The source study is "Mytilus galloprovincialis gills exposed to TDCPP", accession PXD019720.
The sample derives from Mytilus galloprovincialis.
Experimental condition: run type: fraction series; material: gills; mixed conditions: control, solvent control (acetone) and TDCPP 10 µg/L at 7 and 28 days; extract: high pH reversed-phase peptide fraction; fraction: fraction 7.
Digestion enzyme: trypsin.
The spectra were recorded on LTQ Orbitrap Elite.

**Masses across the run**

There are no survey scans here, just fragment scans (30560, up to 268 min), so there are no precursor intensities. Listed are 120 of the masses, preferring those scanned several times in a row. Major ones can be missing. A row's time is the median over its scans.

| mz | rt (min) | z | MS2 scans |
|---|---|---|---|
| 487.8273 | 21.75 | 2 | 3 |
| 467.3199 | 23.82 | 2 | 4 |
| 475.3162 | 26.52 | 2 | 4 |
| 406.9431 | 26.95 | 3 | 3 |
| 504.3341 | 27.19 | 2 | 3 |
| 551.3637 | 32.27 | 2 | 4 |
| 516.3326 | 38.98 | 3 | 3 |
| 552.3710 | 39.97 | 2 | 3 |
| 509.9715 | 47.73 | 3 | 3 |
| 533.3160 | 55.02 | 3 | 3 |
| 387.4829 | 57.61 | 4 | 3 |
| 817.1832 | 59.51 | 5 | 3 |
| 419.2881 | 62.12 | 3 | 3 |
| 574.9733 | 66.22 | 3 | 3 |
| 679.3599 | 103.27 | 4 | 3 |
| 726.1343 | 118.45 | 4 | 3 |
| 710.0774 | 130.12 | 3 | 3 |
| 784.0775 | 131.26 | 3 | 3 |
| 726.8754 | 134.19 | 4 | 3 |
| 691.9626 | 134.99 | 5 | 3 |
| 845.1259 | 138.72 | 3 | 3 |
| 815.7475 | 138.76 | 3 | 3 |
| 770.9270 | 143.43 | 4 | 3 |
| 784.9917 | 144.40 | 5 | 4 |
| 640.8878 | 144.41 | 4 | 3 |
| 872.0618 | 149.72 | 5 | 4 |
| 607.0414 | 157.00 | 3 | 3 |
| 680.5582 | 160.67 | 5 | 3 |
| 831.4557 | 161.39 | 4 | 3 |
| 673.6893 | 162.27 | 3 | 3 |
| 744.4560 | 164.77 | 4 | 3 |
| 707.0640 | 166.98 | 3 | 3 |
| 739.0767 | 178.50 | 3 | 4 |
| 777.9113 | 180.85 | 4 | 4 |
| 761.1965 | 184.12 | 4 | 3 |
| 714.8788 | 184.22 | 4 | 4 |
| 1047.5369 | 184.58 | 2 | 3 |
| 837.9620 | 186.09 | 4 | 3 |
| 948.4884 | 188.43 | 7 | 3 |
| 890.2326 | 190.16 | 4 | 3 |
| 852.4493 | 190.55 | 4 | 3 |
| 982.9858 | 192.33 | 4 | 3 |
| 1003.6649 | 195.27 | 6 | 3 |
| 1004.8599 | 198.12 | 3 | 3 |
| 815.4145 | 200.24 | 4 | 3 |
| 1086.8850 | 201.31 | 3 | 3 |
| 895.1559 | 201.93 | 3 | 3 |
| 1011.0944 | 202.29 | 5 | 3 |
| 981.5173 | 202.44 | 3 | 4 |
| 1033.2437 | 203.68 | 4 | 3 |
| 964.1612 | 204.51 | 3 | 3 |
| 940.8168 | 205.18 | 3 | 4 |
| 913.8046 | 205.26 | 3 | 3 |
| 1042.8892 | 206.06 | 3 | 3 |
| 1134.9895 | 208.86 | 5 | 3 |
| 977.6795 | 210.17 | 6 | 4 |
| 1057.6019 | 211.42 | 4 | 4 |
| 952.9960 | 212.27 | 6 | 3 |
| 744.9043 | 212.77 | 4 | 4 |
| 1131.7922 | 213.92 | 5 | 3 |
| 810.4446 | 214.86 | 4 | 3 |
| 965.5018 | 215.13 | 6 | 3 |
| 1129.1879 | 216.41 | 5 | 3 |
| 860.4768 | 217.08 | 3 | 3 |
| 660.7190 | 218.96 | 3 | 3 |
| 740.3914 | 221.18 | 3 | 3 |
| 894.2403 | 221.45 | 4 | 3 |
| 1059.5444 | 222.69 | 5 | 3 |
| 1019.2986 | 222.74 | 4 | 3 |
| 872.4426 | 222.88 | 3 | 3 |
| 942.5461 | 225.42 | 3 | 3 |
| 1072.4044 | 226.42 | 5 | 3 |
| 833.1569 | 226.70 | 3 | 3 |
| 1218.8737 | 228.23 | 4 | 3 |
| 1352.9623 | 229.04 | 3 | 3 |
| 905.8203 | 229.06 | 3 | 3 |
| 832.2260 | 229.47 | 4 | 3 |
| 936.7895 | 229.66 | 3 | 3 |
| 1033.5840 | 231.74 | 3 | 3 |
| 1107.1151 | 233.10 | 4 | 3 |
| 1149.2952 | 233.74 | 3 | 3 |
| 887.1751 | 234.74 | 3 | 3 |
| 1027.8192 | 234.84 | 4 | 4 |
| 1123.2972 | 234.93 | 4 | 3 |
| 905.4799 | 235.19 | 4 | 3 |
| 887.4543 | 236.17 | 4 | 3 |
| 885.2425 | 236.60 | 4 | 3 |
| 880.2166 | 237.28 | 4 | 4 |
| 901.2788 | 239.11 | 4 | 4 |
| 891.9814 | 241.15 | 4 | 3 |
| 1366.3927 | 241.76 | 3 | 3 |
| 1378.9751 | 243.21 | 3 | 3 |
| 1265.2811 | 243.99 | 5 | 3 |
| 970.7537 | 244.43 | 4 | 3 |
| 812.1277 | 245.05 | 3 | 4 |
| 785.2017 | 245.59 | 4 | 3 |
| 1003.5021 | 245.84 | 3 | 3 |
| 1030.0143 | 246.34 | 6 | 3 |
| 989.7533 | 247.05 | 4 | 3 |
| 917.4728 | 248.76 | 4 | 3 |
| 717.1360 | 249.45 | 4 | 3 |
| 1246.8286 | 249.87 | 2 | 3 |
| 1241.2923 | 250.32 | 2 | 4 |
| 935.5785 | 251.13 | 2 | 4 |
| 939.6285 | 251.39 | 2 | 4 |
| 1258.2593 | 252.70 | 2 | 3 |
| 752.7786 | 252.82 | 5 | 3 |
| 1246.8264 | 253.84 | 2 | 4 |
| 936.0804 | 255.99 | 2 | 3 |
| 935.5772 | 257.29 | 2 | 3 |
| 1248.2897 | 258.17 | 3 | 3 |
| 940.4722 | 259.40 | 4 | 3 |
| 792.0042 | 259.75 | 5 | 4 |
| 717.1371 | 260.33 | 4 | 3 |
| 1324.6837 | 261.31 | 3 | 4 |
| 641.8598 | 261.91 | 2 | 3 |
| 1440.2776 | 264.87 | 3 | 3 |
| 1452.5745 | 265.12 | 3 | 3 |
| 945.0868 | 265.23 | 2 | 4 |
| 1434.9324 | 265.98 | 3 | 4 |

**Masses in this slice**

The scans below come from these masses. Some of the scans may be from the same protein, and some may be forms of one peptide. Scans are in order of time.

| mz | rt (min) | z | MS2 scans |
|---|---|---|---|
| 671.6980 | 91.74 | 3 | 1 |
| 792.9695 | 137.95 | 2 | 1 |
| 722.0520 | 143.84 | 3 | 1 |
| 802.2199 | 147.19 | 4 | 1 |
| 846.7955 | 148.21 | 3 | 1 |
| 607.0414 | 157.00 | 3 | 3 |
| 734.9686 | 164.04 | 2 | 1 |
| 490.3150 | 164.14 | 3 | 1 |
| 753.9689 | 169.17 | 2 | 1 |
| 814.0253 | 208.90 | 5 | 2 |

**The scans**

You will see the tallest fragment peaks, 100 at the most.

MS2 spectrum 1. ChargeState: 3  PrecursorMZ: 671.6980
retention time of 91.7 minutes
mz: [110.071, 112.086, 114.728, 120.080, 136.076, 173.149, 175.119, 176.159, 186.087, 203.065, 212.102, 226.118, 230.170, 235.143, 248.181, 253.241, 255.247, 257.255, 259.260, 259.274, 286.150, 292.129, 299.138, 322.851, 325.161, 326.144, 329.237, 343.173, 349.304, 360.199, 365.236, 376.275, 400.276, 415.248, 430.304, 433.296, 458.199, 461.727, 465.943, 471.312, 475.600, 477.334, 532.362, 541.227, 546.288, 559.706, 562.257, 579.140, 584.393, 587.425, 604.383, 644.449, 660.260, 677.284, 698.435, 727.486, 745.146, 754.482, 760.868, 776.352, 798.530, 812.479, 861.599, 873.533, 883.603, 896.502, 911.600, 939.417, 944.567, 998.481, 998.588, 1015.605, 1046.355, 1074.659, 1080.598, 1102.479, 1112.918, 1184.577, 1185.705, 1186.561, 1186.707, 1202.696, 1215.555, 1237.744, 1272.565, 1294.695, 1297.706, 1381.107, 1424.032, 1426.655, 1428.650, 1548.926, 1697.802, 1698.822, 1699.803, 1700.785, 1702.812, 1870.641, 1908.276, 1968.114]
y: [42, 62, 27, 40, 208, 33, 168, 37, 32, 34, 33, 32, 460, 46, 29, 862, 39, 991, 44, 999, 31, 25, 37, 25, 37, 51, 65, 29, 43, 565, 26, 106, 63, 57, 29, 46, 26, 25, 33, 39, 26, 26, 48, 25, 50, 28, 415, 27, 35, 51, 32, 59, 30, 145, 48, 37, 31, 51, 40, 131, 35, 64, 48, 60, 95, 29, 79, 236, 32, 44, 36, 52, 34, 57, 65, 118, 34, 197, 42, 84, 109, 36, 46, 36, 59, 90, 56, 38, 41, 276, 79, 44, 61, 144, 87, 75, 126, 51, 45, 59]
Fragment assignments: {"y1": 175.119, "y3": 360.199, "y5": 562.257, "y6": 677.284, "y7": 776.352, "y8": 939.417, "y9": 1102.479, "y10": 1215.555, "y13": 1426.655, "b1": 587.425, "b2": 644.449, "b4": 798.530, "b5": 911.600, "b6": 1074.659, "b7": 1237.744, "y2-17": 286.150, "y3-17": 343.173, "y4-17": 458.199, "y6-17": 660.260, "GPG internal": 212.102, "YYVD internal": 541.227, "immonium R-17": 112.086, "immonium Y": 136.076, "cleaved tag": 230.170}
Possible sequences:
1. (tmt)-K(tmt)GPGLYYVDSDGQR: 99%
Probably mixed in: (tmt)-VAAINNVGK(tmt), 2+, precursor 672.42. Ions: y1 376.275, b2 400.276, y2 433.296, b3 471.312, y3 532.362, b4 584.393, b5 698.435, b6 812.479, y6 873.533, y7 944.567, y8 1015.605

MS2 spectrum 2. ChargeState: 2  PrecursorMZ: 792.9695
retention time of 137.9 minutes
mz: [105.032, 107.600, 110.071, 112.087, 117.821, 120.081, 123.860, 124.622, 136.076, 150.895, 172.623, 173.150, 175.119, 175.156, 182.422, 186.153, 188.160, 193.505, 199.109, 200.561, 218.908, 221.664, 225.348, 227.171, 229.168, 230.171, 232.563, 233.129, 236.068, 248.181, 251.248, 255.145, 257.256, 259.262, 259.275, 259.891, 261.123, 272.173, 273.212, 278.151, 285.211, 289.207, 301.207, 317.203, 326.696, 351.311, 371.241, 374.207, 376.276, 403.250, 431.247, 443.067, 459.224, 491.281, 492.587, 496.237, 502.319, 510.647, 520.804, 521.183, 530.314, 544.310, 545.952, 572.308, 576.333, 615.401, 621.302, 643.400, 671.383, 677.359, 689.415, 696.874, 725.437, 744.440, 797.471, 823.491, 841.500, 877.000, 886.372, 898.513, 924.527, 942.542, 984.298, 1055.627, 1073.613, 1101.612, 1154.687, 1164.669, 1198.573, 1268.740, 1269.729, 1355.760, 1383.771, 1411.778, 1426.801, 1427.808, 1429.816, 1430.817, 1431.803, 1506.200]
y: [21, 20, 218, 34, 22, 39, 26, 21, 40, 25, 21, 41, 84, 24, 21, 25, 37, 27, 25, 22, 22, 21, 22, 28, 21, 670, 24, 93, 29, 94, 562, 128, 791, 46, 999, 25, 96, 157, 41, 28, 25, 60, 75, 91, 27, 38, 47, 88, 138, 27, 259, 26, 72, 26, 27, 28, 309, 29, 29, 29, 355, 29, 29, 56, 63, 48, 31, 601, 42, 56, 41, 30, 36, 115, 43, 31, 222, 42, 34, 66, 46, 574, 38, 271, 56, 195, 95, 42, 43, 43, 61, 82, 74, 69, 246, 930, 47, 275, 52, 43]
Fragment assignments: {"y1": 175.119, "y2": 272.173, "y3": 371.241, "y6": 744.440, "y8": 942.542, "y9": 1055.627, "y10": 1154.687, "y11": 1268.740, "b1": 317.203, "b2": 431.247, "b3": 530.314, "b4": 643.400, "b6": 841.500, "b8": 1101.612, "y2-17": 255.145, "y8-18": 924.527, "b6-18": 823.491, "a1": 289.207, "a2": 403.250, "a3": 502.319, "a4": 615.401, "PYI internal": 374.207, "PTPY internal": 459.224, "PTPYI internal": 572.308, "immonium R-17": 112.087, "immonium Y": 136.076, "cleaved tag": 230.171}
Possible sequences:
1. (tmt)-SNVLPTPYIVPR: 99%

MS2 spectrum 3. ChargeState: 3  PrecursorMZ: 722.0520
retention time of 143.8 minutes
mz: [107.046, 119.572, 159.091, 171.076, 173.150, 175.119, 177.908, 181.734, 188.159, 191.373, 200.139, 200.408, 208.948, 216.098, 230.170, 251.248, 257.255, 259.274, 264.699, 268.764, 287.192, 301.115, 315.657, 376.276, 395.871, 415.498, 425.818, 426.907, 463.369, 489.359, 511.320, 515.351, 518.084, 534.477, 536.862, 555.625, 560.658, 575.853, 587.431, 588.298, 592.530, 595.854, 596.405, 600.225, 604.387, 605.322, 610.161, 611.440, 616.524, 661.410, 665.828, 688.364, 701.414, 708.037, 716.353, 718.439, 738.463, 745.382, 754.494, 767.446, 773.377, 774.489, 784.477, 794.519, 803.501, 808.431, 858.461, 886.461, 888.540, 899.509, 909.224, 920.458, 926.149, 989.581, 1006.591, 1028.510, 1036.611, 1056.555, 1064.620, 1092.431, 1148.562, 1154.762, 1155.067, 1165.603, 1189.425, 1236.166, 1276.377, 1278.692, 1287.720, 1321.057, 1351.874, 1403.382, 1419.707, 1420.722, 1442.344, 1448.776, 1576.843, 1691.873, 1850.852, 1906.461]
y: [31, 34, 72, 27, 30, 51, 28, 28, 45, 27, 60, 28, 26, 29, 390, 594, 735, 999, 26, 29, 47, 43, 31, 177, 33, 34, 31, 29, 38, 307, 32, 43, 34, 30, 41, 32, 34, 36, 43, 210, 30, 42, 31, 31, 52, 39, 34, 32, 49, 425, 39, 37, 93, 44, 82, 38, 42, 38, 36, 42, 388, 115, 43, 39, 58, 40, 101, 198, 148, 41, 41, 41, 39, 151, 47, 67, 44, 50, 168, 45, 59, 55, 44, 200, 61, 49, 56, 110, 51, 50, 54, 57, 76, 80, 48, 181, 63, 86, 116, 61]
Fragment assignments: {"y1": 175.119, "y3": 661.410, "y4": 718.439, "y8": 1165.603, "y9": 1278.692, "y11": 1448.776, "y12": 1576.843, "y13": 1691.873, "b1": 287.192, "b3": 588.298, "b4": 716.353, "b5": 773.377, "b6": 886.461, "b8": 1056.555, "y2-17": 515.351, "y4-17": 701.414, "y8-17": 1148.562, "a4": 688.364, "a5": 745.382, "a6": 858.461, "DQG internal": 301.115, "immonium W": 159.091, "cleaved tag": 230.170}
Possible sequences:
1. (tmt)-GWDQGLLGMC(cam)VGEK(tmt)R: 99%

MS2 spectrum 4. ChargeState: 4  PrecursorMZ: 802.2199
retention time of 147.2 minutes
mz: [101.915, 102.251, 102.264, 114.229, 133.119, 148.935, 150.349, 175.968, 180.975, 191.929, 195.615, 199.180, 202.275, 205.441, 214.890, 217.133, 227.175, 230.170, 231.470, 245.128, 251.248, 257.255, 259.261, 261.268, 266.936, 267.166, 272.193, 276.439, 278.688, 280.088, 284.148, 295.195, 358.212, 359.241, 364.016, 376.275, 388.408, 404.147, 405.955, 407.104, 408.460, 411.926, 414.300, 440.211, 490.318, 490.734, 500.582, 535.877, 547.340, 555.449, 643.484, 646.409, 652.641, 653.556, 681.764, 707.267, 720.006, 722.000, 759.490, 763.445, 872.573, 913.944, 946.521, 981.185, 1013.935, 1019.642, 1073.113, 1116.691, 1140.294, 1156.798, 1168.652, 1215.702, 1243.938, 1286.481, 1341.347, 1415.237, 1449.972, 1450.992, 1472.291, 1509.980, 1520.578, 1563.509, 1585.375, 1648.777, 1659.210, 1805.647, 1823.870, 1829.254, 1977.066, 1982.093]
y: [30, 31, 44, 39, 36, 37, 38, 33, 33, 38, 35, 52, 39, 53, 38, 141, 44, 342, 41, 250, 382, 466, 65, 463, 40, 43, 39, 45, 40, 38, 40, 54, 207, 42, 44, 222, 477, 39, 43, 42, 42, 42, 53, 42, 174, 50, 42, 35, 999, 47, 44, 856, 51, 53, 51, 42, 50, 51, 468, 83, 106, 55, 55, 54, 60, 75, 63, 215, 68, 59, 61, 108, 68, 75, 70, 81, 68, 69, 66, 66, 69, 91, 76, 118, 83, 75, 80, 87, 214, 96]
Fragment assignments: {"y1": 376.275, "y2": 490.318, "y3": 547.340, "y4": 646.409, "y5": 759.490, "y6": 872.573, "y7": 1019.642, "y8": 1116.691, "b7": 1215.702, "b12": 1977.066, "IPF internal": 358.212, "cleaved tag": 230.170}
Possible sequences:
1. (tmt)-VK(tmt)NVNSDK(tmt)SDDSIPFLLVGNK(tmt): 99%

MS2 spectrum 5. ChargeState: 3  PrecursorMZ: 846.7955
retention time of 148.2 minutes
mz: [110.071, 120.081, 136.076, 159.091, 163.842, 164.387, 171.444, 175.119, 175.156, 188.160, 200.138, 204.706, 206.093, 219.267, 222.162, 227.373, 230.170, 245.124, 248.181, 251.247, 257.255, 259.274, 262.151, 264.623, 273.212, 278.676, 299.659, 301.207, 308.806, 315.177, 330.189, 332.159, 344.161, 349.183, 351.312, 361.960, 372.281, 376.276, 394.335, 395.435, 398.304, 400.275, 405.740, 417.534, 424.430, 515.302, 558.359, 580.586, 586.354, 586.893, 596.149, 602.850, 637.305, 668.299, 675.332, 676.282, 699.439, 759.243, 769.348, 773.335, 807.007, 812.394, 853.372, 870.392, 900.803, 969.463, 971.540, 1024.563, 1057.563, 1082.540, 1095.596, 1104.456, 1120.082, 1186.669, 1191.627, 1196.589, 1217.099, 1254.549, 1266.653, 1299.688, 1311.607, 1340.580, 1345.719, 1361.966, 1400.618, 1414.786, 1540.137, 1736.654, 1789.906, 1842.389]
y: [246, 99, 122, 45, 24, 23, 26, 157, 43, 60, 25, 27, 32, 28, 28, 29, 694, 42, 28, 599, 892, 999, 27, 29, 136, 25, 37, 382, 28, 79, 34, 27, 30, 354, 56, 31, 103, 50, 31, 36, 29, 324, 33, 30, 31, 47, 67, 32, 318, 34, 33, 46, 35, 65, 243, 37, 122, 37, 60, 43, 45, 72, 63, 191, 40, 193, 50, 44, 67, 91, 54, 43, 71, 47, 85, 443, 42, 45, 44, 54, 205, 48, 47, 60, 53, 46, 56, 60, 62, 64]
Fragment assignments: {"y1": 175.119, "y2": 262.151, "y3": 349.183, "y6": 668.299, "y7": 769.348, "y8": 870.392, "y9": 969.463, "y10": 1082.540, "y11": 1196.589, "y12": 1311.607, "b1": 301.207, "b2": 400.275, "b3": 586.354, "b4": 699.439, "b16^2": 1095.596, "y2-17": 245.124, "y3-17": 332.159, "y8-17": 853.372, "a1": 273.212, "a2": 372.281, "a3": 558.359, "immonium F": 120.081, "immonium W": 159.091, "cleaved tag": 230.170}
Possible sequences:
1. (tmt)-AVWLGNK(tmt)DNIVTTGFDSSR: 99%

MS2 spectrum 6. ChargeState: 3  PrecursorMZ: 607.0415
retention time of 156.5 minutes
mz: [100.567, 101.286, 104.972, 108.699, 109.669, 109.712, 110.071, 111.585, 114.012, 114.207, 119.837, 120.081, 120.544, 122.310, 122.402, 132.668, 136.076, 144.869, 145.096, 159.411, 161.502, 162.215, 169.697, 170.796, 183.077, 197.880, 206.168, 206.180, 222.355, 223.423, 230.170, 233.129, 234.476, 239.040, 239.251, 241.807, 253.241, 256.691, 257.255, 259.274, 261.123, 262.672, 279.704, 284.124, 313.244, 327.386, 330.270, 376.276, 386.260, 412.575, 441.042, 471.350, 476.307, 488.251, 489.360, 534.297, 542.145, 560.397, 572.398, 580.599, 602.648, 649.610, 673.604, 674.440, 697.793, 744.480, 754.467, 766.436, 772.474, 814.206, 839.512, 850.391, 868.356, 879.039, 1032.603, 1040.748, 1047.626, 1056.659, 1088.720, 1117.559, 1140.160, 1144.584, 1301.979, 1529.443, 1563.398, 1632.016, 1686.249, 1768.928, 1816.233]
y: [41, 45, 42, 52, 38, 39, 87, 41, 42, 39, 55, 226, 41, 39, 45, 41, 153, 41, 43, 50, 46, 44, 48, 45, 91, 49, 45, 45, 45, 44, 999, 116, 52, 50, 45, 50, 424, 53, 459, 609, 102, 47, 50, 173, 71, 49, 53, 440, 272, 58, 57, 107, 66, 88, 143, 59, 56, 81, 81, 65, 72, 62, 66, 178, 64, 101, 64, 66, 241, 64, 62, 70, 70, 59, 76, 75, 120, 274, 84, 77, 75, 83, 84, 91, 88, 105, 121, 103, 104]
Fragment assignments: {"y1": 376.276, "y2": 489.360, "y3": 560.397, "y4": 674.440, "b5": 772.474, "y2-18": 471.350, "b2-18": 183.077, "b3-18": 284.124, "b5-18": 754.467, "a5": 744.480, "immonium Y": 136.076, "cleaved tag": 230.170}
Possible sequences:
1. (ac)-SATLK(tmt)PYLNAIK(tmt): 99%

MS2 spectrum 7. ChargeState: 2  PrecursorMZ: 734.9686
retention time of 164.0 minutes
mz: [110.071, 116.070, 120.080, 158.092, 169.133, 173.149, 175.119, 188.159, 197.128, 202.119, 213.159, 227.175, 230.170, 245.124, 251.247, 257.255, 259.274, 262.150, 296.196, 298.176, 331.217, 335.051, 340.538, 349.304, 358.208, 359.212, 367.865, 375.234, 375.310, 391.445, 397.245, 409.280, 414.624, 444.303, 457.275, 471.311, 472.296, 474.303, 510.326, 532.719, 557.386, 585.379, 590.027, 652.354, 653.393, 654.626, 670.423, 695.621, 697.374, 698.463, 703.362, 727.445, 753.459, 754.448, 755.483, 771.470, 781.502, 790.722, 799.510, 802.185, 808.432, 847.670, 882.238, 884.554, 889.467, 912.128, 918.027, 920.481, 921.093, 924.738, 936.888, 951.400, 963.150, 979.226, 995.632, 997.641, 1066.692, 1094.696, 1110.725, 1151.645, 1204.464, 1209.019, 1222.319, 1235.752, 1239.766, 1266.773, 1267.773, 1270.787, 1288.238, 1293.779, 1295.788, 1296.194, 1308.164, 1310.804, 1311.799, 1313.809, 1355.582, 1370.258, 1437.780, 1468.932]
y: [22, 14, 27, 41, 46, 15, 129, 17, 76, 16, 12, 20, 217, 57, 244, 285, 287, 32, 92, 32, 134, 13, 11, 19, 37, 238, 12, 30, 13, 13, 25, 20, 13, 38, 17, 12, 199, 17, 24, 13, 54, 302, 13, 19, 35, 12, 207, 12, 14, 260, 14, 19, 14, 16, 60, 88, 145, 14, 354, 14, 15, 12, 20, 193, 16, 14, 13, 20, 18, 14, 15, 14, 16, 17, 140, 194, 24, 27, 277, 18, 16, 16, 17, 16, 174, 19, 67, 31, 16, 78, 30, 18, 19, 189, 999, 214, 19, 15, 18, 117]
Fragment assignments: {"y1": 175.119, "y2": 262.150, "y3": 375.234, "y4": 474.303, "y6": 670.423, "y7": 771.470, "y8": 884.554, "y9": 997.641, "y10": 1110.725, "b1": 359.212, "b2": 472.296, "b3": 585.379, "b4": 698.463, "b5": 799.510, "b7": 995.632, "b8": 1094.696, "y1-17": 158.092, "y2-17": 245.124, "y3-17": 358.208, "y4-17": 457.275, "y6-17": 653.393, "y7-18": 753.459, "y7-17": 754.448, "b5-18": 781.502, "a1": 331.217, "a2": 444.303, "a3": 557.386, "parent": 1468.932, "PV-28 internal": 169.133, "PV internal": 197.128, "VI internal": 213.159, "LL internal": 227.175, "PVV internal": 296.196, "TPV internal": 298.176, "TPVV internal": 397.245, "PVVI internal": 409.280, "cleaved tag": 230.170}
Possible sequences:
1. (tmt)-ELLLTPVVISR: 99%

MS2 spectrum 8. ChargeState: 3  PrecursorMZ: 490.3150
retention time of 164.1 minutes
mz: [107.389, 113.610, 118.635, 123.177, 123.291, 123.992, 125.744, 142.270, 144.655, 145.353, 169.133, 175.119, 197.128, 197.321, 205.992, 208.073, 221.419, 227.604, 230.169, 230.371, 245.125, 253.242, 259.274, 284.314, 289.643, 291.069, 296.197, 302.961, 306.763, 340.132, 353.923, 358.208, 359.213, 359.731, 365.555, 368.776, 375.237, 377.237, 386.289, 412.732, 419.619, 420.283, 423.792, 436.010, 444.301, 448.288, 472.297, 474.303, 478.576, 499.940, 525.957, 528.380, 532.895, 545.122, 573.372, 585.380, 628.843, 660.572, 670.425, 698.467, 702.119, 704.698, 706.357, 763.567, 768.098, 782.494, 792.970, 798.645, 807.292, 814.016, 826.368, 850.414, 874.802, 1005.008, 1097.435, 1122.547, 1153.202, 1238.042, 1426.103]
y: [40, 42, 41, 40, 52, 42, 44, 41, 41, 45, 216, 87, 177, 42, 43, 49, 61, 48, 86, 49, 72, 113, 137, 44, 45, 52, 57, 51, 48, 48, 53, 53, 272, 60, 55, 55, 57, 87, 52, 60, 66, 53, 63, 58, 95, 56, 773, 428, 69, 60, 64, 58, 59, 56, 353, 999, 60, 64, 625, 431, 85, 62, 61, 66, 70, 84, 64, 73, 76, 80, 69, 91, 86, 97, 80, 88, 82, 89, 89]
Same neutral mass as scan 7, at another charge and at about the same time. Shared peaks include scan 7's b1, b2, b3, b4, y1, y3, y4 and y6.
Fragment assignments: {"y1": 175.119, "y3": 375.237, "y4": 474.303, "y5": 573.372, "y6": 670.425, "b1": 359.213, "b2": 472.297, "b3": 585.380, "b4": 698.467, "y2-17": 245.125, "y3-17": 358.208, "y7-18^2": 377.237, "a2": 444.301, "PV-28 internal": 169.133, "PV internal": 197.128, "PVV internal": 296.197, "cleaved tag": 230.169}
Possible sequences:
1. (tmt)-ELLLTPVVISR: 99%

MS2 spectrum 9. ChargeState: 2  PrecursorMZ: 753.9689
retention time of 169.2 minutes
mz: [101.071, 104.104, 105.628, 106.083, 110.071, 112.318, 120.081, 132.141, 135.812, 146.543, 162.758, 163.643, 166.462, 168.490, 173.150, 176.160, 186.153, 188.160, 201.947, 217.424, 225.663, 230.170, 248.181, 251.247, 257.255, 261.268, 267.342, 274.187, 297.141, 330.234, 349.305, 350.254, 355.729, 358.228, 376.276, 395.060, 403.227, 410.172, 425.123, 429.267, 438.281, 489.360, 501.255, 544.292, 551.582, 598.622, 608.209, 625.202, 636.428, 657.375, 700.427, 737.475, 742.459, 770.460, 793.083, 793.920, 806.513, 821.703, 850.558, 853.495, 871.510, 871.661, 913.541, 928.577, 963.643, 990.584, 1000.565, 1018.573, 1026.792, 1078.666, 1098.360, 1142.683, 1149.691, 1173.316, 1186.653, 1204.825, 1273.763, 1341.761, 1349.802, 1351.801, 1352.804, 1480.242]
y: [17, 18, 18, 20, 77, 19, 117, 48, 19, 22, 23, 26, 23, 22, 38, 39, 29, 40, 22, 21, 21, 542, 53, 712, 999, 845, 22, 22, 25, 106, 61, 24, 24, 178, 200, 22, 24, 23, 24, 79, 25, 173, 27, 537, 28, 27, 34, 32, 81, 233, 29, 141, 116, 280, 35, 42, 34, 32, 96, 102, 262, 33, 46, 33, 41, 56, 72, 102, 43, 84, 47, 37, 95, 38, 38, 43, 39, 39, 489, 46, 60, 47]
Fragment assignments: {"y1": 376.276, "y2": 489.360, "y3": 636.428, "y4": 737.475, "y5": 850.558, "y6": 963.643, "y7": 1078.666, "b1": 358.228, "b2": 429.267, "b3": 544.292, "b4": 657.375, "b5": 770.460, "b6": 871.510, "b7": 1018.573, "b6-18": 853.495, "b7-18": 1000.565, "a1": 330.234, "a7": 990.584, "immonium Q": 101.071, "immonium F": 120.081, "cleaved tag": 230.170}
Possible sequences:
1. (tmt)-QADLLTFIK(tmt): 99%

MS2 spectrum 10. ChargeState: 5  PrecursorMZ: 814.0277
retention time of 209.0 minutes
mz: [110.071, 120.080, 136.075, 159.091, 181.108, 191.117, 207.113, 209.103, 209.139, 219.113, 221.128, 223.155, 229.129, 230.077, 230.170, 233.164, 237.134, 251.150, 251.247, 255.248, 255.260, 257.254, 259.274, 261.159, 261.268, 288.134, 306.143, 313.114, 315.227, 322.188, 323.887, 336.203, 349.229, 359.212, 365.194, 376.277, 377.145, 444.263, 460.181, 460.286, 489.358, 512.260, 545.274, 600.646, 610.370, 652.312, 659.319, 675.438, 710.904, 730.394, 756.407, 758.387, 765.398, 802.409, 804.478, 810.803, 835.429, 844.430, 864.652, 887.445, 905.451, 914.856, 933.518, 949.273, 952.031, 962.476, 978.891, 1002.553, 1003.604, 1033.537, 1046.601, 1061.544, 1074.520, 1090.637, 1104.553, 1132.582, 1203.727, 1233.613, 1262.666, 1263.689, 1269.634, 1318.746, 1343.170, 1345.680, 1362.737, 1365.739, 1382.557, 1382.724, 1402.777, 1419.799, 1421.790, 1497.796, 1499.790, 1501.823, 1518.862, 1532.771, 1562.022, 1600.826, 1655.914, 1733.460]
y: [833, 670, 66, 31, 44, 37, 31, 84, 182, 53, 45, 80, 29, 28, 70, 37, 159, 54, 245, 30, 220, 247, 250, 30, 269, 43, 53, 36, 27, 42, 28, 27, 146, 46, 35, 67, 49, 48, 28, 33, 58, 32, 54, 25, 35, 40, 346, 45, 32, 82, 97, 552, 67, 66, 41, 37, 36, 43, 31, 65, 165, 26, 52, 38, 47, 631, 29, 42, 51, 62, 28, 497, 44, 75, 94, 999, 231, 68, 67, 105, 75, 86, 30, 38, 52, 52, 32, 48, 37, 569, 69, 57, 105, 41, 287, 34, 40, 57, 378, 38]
Fragment assignments: {"y4": 460.286, "y7": 1003.604, "y8": 1090.637, "y9": 1203.727, "y10": 1318.746, "y11": 1419.799, "y12": 1518.862, "y13": 1655.914, "b1": 359.212, "b3": 545.274, "b4": 659.319, "b5": 758.387, "b6": 905.451, "b7": 962.476, "b8": 1061.544, "b9": 1132.582, "b10": 1269.634, "b11": 1382.724, "b12^2": 765.398, "b13": 1600.826, "b14^2": 844.430, "y2-17": 229.129, "y11-17": 1402.777, "y12-17": 1501.823, "b6-18": 887.445, "b14-18^2": 835.429, "b18-17^2": 1074.520, "a5": 730.394, "AH-28 internal": 181.108, "FA-28 internal": 191.117, "AH internal": 209.103, "VH-28 internal": 209.139, "FA internal": 219.113, "HI-28 internal": 223.155, "ND internal": 230.077, "IF-28 internal": 233.164, "VH internal": 237.134, "HI internal": 251.150, "IF internal": 261.159, "FAS-18 internal": 288.134, "FAS internal": 306.143, "AHI internal": 322.188, "VHV internal": 336.203, "GVAH internal": 365.194, "FND internal": 377.145, "immonium H": 110.071, "immonium F": 120.080, "cleaved tag": 230.170}
Possible sequences:
1. (tmt)-EGENVFGVAHIFASFNDTFVHVTDLSGK(tmt)ETIAR: 99%

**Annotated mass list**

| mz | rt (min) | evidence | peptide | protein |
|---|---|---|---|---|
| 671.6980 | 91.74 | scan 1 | (tmt)-K(tmt)GPGLYYVDSDGQR | Proteasome subunit beta (A0A8B6FB32) |
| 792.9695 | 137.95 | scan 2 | (tmt)-SNVLPTPYIVPR | Coronin (A0A8B6CM73) |
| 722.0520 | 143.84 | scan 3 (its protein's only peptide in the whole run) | (tmt)-GWDQGLLGMC(cam)VGEK(tmt)R | peptidylprolyl isomerase (A0A3R5TR15) (rests on one peptide) |
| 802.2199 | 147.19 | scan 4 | (tmt)-VK(tmt)NVNSDK(tmt)SDDSIPFLLVGNK(tmt) | small monomeric GTPase (A0A8B6BKG8) |
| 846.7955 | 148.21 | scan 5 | (tmt)-AVWLGNK(tmt)DNIVTTGFDSSR | Coronin (A0A8B6CM73) |
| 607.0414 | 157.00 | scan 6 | (ac)-SATLK(tmt)PYLNAIK(tmt) | Actin-related protein 2/3 complex subunit 4 (A0A8B6DGJ7) |
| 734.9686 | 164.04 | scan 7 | (tmt)-ELLLTPVVISR | Actin-related protein 2/3 complex subunit 4 (A0A8B6DGJ7) |
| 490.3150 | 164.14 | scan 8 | (tmt)-ELLLTPVVISR | Actin-related protein 2/3 complex subunit 4 (A0A8B6DGJ7) |
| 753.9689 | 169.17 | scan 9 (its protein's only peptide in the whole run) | (tmt)-QADLLTFIK(tmt) | aralkylamine N-acetyltransferase (A0A8B6CE05) (rests on one peptide) |
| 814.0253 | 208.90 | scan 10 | (tmt)-EGENVFGVAHIFASFNDTFVHVTDLSGK(tmt)ETIAR | Small subunit ribosomal protein S14e (A0A8B6EGQ2) |

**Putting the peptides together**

- Scans 2 and 5: 2 peptides of Coronin (MGAL_10B069453, A0A8B6CM73). These scans cover residues 226-244 and 343-354 of its 968 residues.
- Scans 6, 7 and 8: 2 peptides of Actin-related protein 2/3 complex subunit 4 (MGAL_10B047496, A0A8B6DGJ7). These scans cover residues 7-18 and 50-60 of its 173 residues.